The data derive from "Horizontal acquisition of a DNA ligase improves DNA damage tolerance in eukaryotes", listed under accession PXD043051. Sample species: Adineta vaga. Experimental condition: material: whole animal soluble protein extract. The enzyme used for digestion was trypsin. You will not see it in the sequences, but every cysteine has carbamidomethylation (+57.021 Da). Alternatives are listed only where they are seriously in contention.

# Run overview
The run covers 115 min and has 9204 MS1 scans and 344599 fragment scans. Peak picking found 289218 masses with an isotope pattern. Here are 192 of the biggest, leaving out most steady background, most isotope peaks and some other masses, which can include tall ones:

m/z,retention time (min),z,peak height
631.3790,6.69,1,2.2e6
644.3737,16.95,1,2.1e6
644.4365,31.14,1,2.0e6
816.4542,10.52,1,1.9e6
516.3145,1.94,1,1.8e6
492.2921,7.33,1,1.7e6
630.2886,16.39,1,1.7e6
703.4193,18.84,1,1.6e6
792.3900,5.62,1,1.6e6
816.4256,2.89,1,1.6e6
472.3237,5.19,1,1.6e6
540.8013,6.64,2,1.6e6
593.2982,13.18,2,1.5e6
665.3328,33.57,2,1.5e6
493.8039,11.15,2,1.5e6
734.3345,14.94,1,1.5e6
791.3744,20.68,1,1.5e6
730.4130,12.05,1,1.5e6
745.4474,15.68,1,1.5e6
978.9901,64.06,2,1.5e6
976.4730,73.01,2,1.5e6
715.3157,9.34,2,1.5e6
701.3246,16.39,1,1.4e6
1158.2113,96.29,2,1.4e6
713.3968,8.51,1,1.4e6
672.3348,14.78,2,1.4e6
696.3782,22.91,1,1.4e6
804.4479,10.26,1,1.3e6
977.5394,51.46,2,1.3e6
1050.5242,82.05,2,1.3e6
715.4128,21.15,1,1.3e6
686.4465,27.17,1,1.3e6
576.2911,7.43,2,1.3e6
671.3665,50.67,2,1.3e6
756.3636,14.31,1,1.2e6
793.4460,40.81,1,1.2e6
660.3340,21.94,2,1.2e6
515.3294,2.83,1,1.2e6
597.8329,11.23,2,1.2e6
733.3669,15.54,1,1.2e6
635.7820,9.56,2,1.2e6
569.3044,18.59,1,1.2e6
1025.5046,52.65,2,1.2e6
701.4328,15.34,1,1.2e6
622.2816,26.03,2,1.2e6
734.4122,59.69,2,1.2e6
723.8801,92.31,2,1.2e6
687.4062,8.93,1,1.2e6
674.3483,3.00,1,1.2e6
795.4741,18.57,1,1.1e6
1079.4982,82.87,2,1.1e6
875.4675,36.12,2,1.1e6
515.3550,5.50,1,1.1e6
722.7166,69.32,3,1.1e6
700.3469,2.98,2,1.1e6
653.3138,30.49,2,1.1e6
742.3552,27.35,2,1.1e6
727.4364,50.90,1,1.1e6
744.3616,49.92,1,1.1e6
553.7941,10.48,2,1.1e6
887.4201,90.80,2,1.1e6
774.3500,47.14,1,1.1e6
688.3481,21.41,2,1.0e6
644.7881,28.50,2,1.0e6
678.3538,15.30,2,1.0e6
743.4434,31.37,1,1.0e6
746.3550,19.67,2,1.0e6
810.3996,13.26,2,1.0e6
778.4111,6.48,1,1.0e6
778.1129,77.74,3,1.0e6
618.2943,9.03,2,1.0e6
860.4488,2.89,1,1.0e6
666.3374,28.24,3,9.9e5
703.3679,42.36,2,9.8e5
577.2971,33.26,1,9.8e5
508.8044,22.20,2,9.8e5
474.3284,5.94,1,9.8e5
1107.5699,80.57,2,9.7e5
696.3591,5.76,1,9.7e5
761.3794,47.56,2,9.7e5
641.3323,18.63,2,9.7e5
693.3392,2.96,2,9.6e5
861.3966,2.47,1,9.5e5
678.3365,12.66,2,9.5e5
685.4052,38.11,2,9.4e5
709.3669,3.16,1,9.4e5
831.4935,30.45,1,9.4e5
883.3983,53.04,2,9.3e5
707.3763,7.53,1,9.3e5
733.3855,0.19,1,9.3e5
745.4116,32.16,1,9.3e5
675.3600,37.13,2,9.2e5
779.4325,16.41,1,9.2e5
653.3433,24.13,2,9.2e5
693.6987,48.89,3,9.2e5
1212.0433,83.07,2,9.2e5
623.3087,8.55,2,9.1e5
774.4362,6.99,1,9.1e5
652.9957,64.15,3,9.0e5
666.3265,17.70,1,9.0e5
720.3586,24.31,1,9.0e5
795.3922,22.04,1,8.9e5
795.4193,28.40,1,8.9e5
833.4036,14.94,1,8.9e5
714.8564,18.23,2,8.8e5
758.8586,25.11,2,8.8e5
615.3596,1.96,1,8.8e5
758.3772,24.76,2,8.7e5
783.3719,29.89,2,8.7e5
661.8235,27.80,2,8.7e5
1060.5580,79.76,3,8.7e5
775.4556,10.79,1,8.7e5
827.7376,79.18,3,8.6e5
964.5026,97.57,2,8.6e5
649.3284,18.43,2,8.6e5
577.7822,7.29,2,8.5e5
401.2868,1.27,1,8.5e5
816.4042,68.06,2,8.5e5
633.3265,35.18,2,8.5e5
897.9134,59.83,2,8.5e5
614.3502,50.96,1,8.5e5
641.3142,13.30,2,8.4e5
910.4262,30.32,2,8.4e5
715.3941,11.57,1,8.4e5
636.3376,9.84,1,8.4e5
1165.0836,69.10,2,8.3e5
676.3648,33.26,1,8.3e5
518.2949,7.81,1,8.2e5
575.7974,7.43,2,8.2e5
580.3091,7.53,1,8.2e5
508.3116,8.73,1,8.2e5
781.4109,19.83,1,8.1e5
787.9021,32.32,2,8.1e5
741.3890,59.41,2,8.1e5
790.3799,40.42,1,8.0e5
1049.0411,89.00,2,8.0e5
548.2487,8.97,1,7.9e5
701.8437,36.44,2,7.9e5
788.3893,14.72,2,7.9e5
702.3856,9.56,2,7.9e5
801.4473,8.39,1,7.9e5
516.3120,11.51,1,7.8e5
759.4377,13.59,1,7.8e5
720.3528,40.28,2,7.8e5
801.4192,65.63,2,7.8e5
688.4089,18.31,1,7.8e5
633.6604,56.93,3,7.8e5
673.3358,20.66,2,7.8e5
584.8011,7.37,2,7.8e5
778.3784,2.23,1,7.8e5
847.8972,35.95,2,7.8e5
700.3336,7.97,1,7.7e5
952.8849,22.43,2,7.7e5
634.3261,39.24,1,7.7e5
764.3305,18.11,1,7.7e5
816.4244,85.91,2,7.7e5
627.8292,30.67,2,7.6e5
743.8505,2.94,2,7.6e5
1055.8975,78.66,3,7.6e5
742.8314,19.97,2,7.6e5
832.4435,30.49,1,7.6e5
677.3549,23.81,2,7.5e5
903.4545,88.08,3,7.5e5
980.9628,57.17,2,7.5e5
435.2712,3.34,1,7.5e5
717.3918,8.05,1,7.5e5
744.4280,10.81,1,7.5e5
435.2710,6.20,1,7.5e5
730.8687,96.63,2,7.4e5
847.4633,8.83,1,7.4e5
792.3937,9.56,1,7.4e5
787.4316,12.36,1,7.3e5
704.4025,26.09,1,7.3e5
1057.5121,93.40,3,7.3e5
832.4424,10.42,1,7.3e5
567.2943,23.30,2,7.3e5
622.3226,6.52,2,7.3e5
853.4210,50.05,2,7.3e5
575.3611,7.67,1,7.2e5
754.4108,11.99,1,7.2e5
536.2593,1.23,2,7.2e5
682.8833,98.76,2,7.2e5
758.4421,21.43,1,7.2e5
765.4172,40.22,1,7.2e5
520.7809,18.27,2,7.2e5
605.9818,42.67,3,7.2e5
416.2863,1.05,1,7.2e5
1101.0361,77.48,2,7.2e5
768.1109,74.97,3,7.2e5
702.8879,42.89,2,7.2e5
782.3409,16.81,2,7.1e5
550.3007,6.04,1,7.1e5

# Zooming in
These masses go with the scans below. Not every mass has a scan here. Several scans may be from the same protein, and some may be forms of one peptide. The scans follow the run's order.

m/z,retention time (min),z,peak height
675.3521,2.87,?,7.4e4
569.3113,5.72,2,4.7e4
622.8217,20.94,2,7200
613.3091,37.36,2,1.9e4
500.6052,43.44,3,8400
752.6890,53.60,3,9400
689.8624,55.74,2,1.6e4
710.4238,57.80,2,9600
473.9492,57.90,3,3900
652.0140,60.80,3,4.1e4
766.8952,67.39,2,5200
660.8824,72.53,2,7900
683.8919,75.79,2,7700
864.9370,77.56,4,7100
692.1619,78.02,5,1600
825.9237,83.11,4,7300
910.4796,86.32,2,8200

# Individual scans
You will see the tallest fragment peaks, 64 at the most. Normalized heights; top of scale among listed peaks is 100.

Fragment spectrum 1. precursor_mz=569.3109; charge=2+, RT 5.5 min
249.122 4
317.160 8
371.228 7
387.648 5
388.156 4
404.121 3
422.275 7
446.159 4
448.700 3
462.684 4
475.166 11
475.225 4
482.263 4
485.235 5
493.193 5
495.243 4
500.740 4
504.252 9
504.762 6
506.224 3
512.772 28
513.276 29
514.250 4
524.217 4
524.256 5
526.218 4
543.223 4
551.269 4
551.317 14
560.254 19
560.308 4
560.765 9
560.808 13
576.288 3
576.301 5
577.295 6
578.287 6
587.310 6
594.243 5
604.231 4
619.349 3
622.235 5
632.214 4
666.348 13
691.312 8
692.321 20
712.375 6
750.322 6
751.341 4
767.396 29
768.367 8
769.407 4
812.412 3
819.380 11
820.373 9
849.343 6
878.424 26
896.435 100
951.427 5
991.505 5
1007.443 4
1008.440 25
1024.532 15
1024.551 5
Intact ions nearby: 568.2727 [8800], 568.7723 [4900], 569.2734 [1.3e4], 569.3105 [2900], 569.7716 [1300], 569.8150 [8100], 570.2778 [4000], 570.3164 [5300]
Hits:
- IKETDEFKK | confident
From: Xaa-Pro dipeptidase (OKA104_LOCUS4715, A0A818KNF1, Adineta steineri)
Ions assigned: b3 (371.228); y3 (422.275); internal ETDE (475.166); internal TDEF (493.193); y8-NH3++ (504.252); y8++ (512.772); y8++ isotope (513.276); y4 (551.317); prec-H2O++ (560.308); prec-NH3++ (560.808); b5 (587.310); y5 (666.348); y6 (767.396); y7-H2O (878.424); y7 (896.435); b8 (991.505); y8 (1024.532)

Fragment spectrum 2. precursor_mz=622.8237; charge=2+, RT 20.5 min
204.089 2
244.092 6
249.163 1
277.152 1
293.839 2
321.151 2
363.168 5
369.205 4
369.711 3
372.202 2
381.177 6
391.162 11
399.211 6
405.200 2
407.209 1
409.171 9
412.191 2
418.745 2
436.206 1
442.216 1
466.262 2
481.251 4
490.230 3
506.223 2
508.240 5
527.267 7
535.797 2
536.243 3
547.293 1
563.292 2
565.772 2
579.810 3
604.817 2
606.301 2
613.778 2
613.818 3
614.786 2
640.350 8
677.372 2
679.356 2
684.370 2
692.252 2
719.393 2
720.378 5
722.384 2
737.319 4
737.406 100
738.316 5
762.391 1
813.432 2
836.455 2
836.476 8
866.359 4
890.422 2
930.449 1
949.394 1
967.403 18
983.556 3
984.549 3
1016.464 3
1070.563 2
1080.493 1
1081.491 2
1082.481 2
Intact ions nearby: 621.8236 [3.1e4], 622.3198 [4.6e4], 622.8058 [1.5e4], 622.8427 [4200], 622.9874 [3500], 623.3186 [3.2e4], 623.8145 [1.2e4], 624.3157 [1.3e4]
Hits:
- SSSFVPLQHSR | confident
From: WD repeat-containing protein 75 second beta-propeller domain-containing protein (EDS130_LOCUS26125, A0A815ZCR6, Adineta ricciae)
Ions assigned: b3-H2O (244.092); y6++ (369.205); a4 (381.177); b4-H2O (391.162); y3 (399.211); b4 (409.171); y7++ (418.745); b5-H2O (490.230); b5 (508.240); y4 (527.267); y9++ (535.797); internal PLQHS (563.292); prec-H2O++ (613.818); y5 (640.350); y6-H2O (719.393); y6-NH3 (720.378); y6 (737.406); y7 (836.476); y8 (983.556); y9 (1070.563)

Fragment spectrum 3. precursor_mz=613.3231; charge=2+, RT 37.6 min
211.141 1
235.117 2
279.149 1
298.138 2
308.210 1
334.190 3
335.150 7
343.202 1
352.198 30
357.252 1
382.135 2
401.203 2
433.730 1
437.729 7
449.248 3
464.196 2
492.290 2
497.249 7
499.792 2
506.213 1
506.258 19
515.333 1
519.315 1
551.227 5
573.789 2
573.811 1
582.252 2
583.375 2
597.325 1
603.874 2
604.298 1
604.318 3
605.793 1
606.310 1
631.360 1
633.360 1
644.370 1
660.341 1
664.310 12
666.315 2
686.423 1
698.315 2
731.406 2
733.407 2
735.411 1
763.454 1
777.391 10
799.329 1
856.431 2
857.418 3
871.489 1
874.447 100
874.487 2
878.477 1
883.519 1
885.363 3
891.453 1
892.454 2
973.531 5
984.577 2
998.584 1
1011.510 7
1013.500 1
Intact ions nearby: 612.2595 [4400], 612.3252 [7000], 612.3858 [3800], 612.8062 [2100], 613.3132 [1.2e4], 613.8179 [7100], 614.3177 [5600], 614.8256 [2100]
Hits:
- TLHPIISECR | confident
From: Xaa-Pro dipeptidase (OKA104_LOCUS4715, A0A818KNF1, Adineta steineri)
Ions assigned: b3-H2O (334.190); y2 (335.150); b3 (352.198); y7++ (437.729); b4 (449.248); y3 (464.196); y8-H2O++ (497.249); y8++ (506.258); y4 (551.227); prec-H2O++ (604.318); y5 (664.310); y6 (777.391); y7-H2O (856.431); y7-NH3 (857.418); y7 (874.447); y8 (1011.510)

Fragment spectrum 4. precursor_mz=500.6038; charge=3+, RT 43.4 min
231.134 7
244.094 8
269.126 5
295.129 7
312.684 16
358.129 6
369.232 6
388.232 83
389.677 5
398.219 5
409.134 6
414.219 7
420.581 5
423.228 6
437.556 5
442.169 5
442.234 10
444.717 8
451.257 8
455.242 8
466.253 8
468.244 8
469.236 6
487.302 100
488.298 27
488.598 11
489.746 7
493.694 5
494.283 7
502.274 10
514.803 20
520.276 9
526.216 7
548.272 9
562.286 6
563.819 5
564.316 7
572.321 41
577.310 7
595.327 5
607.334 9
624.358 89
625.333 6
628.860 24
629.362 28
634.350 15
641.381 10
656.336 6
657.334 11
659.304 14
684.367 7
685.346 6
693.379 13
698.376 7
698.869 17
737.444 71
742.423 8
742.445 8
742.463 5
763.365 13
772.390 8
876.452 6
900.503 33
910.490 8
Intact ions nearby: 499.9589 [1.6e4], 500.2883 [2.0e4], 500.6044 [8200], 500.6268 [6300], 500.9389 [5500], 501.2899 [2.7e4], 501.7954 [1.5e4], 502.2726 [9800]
Hits:
- DEINKYLHVGGVR | fairly confident
From: Xaa-Pro dipeptidase (OKA104_LOCUS4715, A0A818KNF1, Adineta steineri)
Ions assigned: y6++ (312.684); y4 (388.232); y5 (487.302); y9++ (514.803); b9-NH3++ (548.272); y6-NH3 (607.334); y6 (624.358); y7 (737.444); b6 (763.365); b7 (876.452); y8 (900.503)

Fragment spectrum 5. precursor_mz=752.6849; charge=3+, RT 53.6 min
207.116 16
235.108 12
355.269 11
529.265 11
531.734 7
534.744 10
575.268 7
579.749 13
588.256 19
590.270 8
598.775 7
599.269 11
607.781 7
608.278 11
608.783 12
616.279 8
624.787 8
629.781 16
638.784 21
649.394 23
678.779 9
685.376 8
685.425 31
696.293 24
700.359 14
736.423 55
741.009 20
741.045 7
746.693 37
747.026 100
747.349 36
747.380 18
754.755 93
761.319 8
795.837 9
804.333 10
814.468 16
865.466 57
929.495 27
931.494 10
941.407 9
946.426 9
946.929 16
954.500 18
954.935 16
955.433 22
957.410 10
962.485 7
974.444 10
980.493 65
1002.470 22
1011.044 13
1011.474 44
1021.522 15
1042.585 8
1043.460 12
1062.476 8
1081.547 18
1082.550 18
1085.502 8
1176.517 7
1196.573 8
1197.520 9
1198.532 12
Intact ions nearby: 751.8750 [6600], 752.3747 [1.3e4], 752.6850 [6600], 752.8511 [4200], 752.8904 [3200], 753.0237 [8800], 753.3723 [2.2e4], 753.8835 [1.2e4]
Hits: none found

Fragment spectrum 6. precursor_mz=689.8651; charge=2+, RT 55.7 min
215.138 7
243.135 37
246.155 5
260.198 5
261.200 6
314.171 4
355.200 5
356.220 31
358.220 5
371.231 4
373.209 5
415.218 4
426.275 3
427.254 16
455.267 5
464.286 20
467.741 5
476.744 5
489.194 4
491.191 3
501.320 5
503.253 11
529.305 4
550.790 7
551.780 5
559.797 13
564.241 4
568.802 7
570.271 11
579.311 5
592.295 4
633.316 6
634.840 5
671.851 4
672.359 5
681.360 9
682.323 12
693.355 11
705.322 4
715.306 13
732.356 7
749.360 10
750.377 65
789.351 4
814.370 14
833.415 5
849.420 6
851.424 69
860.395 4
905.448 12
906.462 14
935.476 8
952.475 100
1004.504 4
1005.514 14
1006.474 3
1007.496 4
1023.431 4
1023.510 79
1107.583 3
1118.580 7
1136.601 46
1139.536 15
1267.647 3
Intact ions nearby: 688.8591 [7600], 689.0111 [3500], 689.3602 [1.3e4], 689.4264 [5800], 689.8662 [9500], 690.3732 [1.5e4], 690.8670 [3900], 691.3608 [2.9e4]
Hits:
- LELATTGNDGFIK | leaning
- LELATTGNDGFLK | doubtful
The I/L forms fit the peaks equally well.
From: WD repeat-containing protein 75 second beta-propeller domain-containing protein (EDS130_LOCUS26125, A0A815ZCR6, Adineta ricciae)
Ions assigned for the leading candidate: a2 (215.138); b2 (243.135); y2 (260.198); internal ELA (314.171); b3 (356.220); internal ELAT (415.218); b4 (427.254); y4 (464.286); y9-H2O++ (467.741); y9++ (476.744); y10-H2O++ (503.253); y11-H2O++ (559.797); y11++ (568.802); y5 (579.311); y12++ (633.316); prec-NH3++ (681.360); y6 (693.355); y7-H2O (732.356); y7 (750.377); y8-H2O (833.415); y8 (851.424); y9 (952.475); y10-H2O (1005.514); y10-NH3 (1006.474); y10 (1023.510); y11-H2O (1118.580); y11 (1136.601)

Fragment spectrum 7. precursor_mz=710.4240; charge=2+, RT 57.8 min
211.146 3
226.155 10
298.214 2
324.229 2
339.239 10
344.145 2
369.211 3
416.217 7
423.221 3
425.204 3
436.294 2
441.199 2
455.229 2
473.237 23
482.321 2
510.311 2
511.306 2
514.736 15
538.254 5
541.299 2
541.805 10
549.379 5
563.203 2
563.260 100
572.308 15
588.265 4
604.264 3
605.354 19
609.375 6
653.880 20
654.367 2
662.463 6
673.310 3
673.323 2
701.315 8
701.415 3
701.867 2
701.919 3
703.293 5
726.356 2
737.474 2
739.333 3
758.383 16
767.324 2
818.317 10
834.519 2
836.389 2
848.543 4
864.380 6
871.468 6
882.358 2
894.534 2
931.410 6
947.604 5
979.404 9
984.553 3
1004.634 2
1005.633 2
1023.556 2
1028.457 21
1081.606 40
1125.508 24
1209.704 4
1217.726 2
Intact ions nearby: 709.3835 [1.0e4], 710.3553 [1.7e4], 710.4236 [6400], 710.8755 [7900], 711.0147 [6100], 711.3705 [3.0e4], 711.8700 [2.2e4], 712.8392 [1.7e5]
Hits:
- LPKPLLWVGPDGK | confident
From: a variant or close relative of Eukaryotic translation initiation factor 3 subunit L (EDS130_LOCUS2582, A0A813PKG2, Adineta ricciae)
Ions assigned: b2 (211.146); internal PK (226.155); internal PLL (324.229); b3 (339.239); y4 (416.217); b4 (436.294); y5-H2O (455.229); y5 (473.237); internal PLLW (510.311); b5 (549.379); y6 (572.308); y11++ (605.354); internal PLLWV (609.375); y12++ (653.880); b6 (662.463); prec-H2O++ (701.415); prec-NH3++ (701.919); y7 (758.383); b7 (848.543); y8 (871.468); b8 (947.604); y9 (984.553); b9 (1004.634); b9 isotope (1005.633); y10 (1081.606); y11 (1209.704)

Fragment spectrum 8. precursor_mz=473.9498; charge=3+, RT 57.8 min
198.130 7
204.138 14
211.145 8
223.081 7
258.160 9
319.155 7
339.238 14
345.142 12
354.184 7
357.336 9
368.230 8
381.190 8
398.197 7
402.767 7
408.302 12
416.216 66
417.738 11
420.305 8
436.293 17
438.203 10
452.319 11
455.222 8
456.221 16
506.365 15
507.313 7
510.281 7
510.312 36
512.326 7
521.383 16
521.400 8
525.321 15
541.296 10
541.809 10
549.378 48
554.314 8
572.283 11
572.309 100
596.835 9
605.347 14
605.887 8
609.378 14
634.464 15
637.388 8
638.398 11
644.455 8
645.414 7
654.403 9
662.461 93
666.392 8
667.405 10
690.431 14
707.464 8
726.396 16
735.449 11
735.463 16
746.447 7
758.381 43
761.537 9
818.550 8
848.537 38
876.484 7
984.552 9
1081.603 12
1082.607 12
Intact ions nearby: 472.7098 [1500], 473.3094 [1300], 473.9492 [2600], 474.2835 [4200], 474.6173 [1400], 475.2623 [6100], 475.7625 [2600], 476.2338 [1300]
The same neutral mass as scan 7, in a different charge state and at about the same time. Shared peaks include scan 7's b6, b7, y4, y6, y7, y9, y10 and y11++.
Hits:
- LPKPLLWVGPDGK | confident
From: a variant or close relative of Eukaryotic translation initiation factor 3 subunit L (EDS130_LOCUS2582, A0A813PKG2, Adineta ricciae)
Ions assigned: y2 (204.138); b2 (211.145); b3 (339.238); y4-H2O (398.197); y4 (416.216); b4 (436.293); y5-H2O (455.222); internal PLLW (510.312); internal LLWV (512.326); a5 (521.383); y10++ (541.296); b5 (549.378); y6 (572.309); y11-NH3++ (596.835); y11++ (605.347); internal PLLWV (609.378); a6 (634.464); b6-H2O (644.455); b6 (662.461); y7 (758.381); b7 (848.537); y9 (984.552); y10 (1081.603); y10 isotope (1082.607)

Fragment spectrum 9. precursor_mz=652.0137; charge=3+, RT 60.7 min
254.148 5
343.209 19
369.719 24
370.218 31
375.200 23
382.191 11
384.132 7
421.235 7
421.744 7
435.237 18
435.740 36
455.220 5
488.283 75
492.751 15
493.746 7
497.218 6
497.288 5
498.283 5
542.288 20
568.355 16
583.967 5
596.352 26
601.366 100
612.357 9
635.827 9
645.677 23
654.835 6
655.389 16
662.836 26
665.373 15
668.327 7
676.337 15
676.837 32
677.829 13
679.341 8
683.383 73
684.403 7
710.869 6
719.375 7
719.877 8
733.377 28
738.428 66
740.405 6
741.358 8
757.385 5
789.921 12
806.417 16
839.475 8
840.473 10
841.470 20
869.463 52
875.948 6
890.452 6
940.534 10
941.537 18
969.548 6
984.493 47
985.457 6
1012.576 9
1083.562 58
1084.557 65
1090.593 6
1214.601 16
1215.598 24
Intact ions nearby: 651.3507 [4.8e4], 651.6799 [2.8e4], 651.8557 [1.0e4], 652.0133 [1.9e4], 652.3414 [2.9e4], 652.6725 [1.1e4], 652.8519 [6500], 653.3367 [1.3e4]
Hits:
- SVRPGVSWTDMHLLAER | tentative
- SVRPGVSWTDMHLIAER | tentative
The I/L forms fit the peaks equally well.
From: Xaa-Pro dipeptidase (OKA104_LOCUS4715, A0A818KNF1, Adineta steineri)
Ions assigned for the leading candidate: b3 (343.209); y6++ (369.719); y3 (375.200); internal MHL (382.191); internal DMH (384.132); b8++ (435.237); y4 (488.283); y8++ (492.751); internal DMHL (497.218); b5 (497.288); a6 (568.355); b6 (596.352); y5 (601.366); a7 (655.389); b7-H2O (665.373); b12-H2O++ (668.327); b7 (683.383); y6 (738.428); a8 (841.470); b8 (869.463); y15-NH3++ (875.948); b16++ (890.452); y8 (984.493)

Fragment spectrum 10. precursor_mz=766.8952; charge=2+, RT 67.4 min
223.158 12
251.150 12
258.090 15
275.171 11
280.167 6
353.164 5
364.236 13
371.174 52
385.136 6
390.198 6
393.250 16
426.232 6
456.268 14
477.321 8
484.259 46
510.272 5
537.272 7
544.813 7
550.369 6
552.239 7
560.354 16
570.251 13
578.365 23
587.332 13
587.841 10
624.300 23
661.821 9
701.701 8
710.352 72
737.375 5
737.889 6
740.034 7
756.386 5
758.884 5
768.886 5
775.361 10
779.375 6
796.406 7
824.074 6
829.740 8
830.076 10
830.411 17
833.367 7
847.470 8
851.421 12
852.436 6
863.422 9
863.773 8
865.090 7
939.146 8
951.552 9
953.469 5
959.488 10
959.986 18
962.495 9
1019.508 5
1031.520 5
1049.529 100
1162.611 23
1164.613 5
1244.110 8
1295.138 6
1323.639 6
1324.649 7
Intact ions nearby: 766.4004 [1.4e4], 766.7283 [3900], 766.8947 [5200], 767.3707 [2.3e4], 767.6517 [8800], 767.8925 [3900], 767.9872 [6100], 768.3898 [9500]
Hits:
- LPCLPTNISFDQK | confident
From: WD repeat-containing protein 75 second beta-propeller domain-containing protein (EDS130_LOCUS26125, A0A815ZCR6, Adineta ricciae)
Ions assigned: internal PC (258.090); y2 (275.171); b3-H2O (353.164); b3 (371.174); y3 (390.198); internal LPTN (426.232); b4 (484.259); y4 (537.272); y5 (624.300); y11++ (661.821); y12++ (710.352); y6 (737.375); b7-NH3 (779.375); b7 (796.406); y7 (851.421); y9-H2O (1031.520); y9 (1049.529); y10 (1162.611)

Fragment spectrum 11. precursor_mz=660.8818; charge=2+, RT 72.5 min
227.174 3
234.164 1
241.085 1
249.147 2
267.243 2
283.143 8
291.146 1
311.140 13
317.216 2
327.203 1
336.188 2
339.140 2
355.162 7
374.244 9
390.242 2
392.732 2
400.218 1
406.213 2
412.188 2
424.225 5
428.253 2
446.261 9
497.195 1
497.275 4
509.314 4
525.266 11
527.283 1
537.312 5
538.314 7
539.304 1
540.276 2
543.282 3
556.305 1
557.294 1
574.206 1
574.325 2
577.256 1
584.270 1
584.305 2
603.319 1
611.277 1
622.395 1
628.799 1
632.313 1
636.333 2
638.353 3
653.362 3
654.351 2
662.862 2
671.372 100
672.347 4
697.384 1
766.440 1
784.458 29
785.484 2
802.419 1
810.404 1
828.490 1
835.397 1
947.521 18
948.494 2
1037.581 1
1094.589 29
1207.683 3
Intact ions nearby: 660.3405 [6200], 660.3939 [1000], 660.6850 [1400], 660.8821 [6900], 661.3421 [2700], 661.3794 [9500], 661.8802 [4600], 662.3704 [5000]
Hits:
- LIFYIPQEGLK | confident
From: WD repeat-containing protein 75 second beta-propeller domain-containing protein (EDS130_LOCUS26125, A0A815ZCR6, Adineta ricciae)
Ions assigned: b2 (227.174); internal FY-CO (283.143); internal FY (311.140); y3 (317.216); y6++ (336.188); internal PQE (355.162); b3 (374.244); y7++ (392.732); internal IFY (424.225); y4-H2O (428.253); y4 (446.261); a4 (509.314); internal PQEGL (525.266); b4 (537.312); y5-H2O (556.305); y5-NH3 (557.294); y5 (574.325); y6-H2O (653.362); y6-NH3 (654.351); y6 (671.372); y7-H2O (766.440); y7 (784.458); y8 (947.521); y9 (1094.589); y10 (1207.683)

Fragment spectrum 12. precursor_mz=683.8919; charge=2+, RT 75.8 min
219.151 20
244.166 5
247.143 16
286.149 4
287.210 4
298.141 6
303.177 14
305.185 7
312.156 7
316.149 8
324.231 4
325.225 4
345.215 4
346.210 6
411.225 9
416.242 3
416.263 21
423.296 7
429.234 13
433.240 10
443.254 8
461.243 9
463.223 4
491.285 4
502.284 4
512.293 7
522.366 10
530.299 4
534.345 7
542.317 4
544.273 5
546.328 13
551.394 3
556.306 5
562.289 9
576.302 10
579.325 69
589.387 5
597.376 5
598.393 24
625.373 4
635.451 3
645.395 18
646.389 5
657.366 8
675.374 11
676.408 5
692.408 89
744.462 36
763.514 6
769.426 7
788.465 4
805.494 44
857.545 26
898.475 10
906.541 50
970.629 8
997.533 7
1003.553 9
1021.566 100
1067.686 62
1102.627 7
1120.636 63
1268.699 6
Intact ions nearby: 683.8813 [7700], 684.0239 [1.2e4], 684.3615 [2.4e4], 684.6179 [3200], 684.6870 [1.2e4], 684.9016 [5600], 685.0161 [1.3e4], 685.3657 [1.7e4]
Hits:
- VFVDTLLYIQR | confident
From: a variant or close relative of Eukaryotic translation initiation factor 3 subunit L (EDS130_LOCUS2582, A0A813PKG2, Adineta ricciae)
Ions assigned: a2 (219.151); b2 (247.143); y2-NH3 (286.149); internal VDT-H2O (298.141); y2 (303.177); internal VDT (316.149); b3 (346.210); y3 (416.263); internal VDTL (429.234); b4 (461.243); internal TLLY (491.285); y8-H2O++ (502.284); b5-H2O (544.273); b5 (562.289); y4 (579.325); b6-H2O (657.366); b6 (675.374); y5 (692.408); b7 (788.465); y6 (805.494); y7 (906.541); y8-H2O (1003.553); y8 (1021.566); y9-H2O (1102.627); y9 (1120.636)

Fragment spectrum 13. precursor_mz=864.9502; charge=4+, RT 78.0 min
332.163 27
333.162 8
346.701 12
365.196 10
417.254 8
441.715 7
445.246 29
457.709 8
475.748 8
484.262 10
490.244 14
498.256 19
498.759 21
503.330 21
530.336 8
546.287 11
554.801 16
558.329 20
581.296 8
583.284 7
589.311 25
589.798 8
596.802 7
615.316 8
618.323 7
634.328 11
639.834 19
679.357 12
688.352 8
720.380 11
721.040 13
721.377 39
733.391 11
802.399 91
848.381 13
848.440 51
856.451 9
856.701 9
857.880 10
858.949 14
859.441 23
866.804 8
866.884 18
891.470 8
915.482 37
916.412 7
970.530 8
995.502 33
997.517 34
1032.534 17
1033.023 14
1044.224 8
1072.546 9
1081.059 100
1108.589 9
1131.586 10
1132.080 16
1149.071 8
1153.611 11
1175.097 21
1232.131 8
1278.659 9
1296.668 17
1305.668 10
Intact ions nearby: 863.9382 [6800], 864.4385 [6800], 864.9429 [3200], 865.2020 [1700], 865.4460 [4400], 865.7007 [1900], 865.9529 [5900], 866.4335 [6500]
Hits:
- INHLNQQFLSTPAYLLPSIDHYCIDSLKR | fairly confident
From: WD repeat-containing protein 75 second beta-propeller domain-containing protein (EDS130_LOCUS26125, A0A815ZCR6, Adineta ricciae)
Ions assigned: internal PAY (332.163); b3 (365.196); internal PAYL (445.246); b8++ (498.256); b8++ isotope (498.759); y4 (503.330); b9-NH3++ (546.287); b9++ (554.801); internal PAYLL (558.329); b10-H2O++ (589.311); b10-NH3++ (589.798); b11-H2O++ (639.834); b12-H2O++ (688.352); b6 (720.380); y18+++ (721.040); y13++ (802.399); b7 (848.440); y14++ (858.949); y7 (891.470); y15++ (915.482); b8 (995.502); y17++ (1032.534); y18-NH3++ (1072.546); y18++ (1081.059); b9 (1108.589); y19++ (1131.586); y19++ isotope (1132.080); y20++ (1175.097); b11-H2O (1278.659); b11 (1296.668)

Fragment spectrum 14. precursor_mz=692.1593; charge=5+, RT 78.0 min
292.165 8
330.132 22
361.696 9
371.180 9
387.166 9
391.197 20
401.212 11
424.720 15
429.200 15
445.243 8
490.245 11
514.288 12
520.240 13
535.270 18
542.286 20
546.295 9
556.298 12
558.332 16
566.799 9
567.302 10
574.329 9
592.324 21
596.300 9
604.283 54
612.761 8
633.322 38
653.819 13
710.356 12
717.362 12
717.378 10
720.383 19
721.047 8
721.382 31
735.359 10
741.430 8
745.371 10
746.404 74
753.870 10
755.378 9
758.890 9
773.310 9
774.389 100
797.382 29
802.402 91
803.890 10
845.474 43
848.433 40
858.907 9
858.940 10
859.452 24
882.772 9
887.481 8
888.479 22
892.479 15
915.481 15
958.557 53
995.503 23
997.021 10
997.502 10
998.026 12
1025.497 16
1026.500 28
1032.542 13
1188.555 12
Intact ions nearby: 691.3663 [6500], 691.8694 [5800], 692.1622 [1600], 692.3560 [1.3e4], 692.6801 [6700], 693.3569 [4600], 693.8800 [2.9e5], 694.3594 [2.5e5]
The same neutral mass as scan 13, at another charge and at about the same time. The peaks in common include that scan's b6, b7, b8, y13++, y14++, y15++, y17++ and y18+++.
Hits:
- INHLNQQFLSTPAYLLPSIDHYCIDSLKR | confident
From: WD repeat-containing protein 75 second beta-propeller domain-containing protein (EDS130_LOCUS26125, A0A815ZCR6, Adineta ricciae)
Ions assigned: b7++ (424.720); internal PAYL (445.243); y13+++ (535.270); b9-NH3++ (546.295); internal PAYLL (558.332); b5 (592.324); y9++ (596.300); y10++ (653.819); y11++ (710.356); b6 (720.383); y18+++ (721.047); y12-NH3++ (745.371); y12++ (753.870); y13++ (802.402); b7 (848.433); y14++ (858.940); y15++ (915.481); b8 (995.503); y16++ (997.021); y17++ (1032.542)

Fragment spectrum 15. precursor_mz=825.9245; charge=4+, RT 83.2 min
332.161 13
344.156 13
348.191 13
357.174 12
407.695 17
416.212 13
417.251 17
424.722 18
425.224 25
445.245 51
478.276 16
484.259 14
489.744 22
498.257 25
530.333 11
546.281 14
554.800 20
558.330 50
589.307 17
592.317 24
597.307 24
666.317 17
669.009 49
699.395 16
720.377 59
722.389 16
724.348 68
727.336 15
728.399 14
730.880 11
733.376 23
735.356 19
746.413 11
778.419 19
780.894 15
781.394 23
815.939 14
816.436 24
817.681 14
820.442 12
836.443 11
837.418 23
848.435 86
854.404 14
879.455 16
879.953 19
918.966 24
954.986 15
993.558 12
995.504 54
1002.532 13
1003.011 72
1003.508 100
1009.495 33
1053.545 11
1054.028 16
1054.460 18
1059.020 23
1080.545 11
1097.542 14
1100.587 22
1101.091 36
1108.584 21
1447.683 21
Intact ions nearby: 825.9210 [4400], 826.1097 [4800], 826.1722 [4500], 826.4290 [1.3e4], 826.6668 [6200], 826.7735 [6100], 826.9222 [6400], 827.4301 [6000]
Against scan 14, the neutral mass is about 156.09 Da lighter. Recurring here: that scan's b5, b6, b7, b7++ and b8. Shifted by that mass, divided by the ion's charge: that scan's y13++ to 724.348 (y12++ here), y14++ to 780.894 (y13++ here), y15++ to 837.418 (y14++ here), y16++ to 918.966 (y15++ here), y18+++ to 669.009 (y17+++ here).
Hits:
- INHLNQQFLSTPAYLLPSIDHYCIDSLK | fairly confident
From: WD repeat-containing protein 75 second beta-propeller domain-containing protein (EDS130_LOCUS26125, A0A815ZCR6, Adineta ricciae)
Ions assigned: internal PAY (332.161); internal FLS (348.191); internal STPA (357.174); b7-NH3++ (416.212); b7++ (424.722); internal PAYL (445.245); b4 (478.276); b8-NH3++ (489.744); b8++ (498.257); b9-NH3++ (546.281); b9++ (554.800); internal PAYLL (558.330); b10-H2O++ (589.307); b5 (592.317); y17+++ (669.009); b6 (720.377); y12++ (724.348); y13++ (780.894); y13++ isotope (781.394); a7 (820.442); y14++ (837.418); b7 (848.435); y15++ (918.966); b8 (995.504); y17++ (1003.011); y17++ isotope (1003.508); y18++ (1053.545); b9 (1108.584); y12 (1447.683)

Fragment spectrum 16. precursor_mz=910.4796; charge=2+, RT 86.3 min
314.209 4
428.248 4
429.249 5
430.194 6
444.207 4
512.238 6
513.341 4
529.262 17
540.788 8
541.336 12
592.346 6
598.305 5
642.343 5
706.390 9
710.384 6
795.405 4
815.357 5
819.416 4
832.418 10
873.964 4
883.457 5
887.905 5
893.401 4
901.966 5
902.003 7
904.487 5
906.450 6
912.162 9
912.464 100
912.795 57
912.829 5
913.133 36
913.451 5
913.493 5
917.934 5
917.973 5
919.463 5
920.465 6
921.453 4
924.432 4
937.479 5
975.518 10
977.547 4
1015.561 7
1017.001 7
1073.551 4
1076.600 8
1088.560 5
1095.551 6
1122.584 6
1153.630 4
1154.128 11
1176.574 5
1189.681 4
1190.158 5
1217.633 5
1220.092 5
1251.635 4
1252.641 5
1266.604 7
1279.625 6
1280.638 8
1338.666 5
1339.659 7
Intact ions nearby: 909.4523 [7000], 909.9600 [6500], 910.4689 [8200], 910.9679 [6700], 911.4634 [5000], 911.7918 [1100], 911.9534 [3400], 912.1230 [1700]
Hits:
- TLVNLWNCLNGQFIK | fairly confident
From: WD repeat-containing protein 75 second beta-propeller domain-containing protein (EDS130_LOCUS26125, A0A815ZCR6, Adineta ricciae)
Ions assigned: b3 (314.209); b4 (428.248); a5 (513.341); b5 (541.336); y5 (592.346); y6 (706.390); b6-NH3 (710.384); prec-NH3++ (901.966); y10 (1279.625); y10 isotope (1280.638)

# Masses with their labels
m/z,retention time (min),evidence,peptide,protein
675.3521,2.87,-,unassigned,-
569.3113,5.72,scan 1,IKETDEFKK,Xaa-Pro dipeptidase (A0A818KNF1)
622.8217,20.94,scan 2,SSSFVPLQHSR,WD repeat-containing protein 75 second beta-propeller domain-containing protein (A0A815ZCR6)
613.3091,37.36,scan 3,TLHPIISECR,Xaa-Pro dipeptidase (A0A818KNF1)
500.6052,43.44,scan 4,DEINKYLHVGGVR,Xaa-Pro dipeptidase (A0A818KNF1)
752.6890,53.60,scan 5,unassigned,-
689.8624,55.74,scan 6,LELATTGNDGFIK (I or L uncertain),WD repeat-containing protein 75 second beta-propeller domain-containing protein (A0A815ZCR6)
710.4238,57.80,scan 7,LPKPLLWVGPDGK,a variant or close relative of Eukaryotic translation initiation factor 3 subunit L (A0A813PKG2)
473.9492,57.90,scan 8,LPKPLLWVGPDGK,a variant or close relative of Eukaryotic translation initiation factor 3 subunit L (A0A813PKG2)
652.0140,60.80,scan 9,SVRPGVSWTDMHLLAER (I or L uncertain),Xaa-Pro dipeptidase (A0A818KNF1)
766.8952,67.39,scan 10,LPCLPTNISFDQK,WD repeat-containing protein 75 second beta-propeller domain-containing protein (A0A815ZCR6)
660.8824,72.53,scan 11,LIFYIPQEGLK,WD repeat-containing protein 75 second beta-propeller domain-containing protein (A0A815ZCR6)
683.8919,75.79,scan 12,VFVDTLLYIQR,a variant or close relative of Eukaryotic translation initiation factor 3 subunit L (A0A813PKG2)
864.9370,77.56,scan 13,INHLNQQFLSTPAYLLPSIDHYCIDSLKR,WD repeat-containing protein 75 second beta-propeller domain-containing protein (A0A815ZCR6)
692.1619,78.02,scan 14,INHLNQQFLSTPAYLLPSIDHYCIDSLKR,WD repeat-containing protein 75 second beta-propeller domain-containing protein (A0A815ZCR6)
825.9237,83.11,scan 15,INHLNQQFLSTPAYLLPSIDHYCIDSLK,WD repeat-containing protein 75 second beta-propeller domain-containing protein (A0A815ZCR6)
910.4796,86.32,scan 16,TLVNLWNCLNGQFIK,WD repeat-containing protein 75 second beta-propeller domain-containing protein (A0A815ZCR6)

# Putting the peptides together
- Scans 1, 3, 4 and 9: 4 peptides of Xaa-Pro dipeptidase (OKA104_LOCUS4715, A0A818KNF1, Adineta steineri). These scans cover residues 112-120, 178-187, 322-338 and 441-453 of its 517 residues.
- Scans 2, 6, 10, 11, 13, 14, 15 and 16: 7 peptides of WD repeat-containing protein 75 second beta-propeller domain-containing protein (EDS130_LOCUS26125, A0A815ZCR6, Adineta ricciae). These scans cover residues 145-157, 462-474, 575-589, 647-668 and 729-757 of its 793 residues.
- Scans 7, 8 and 12: 2 peptides of Eukaryotic translation initiation factor 3 subunit L (EDS130_LOCUS2582, A0A813PKG2, Adineta ricciae) or of its close relatives.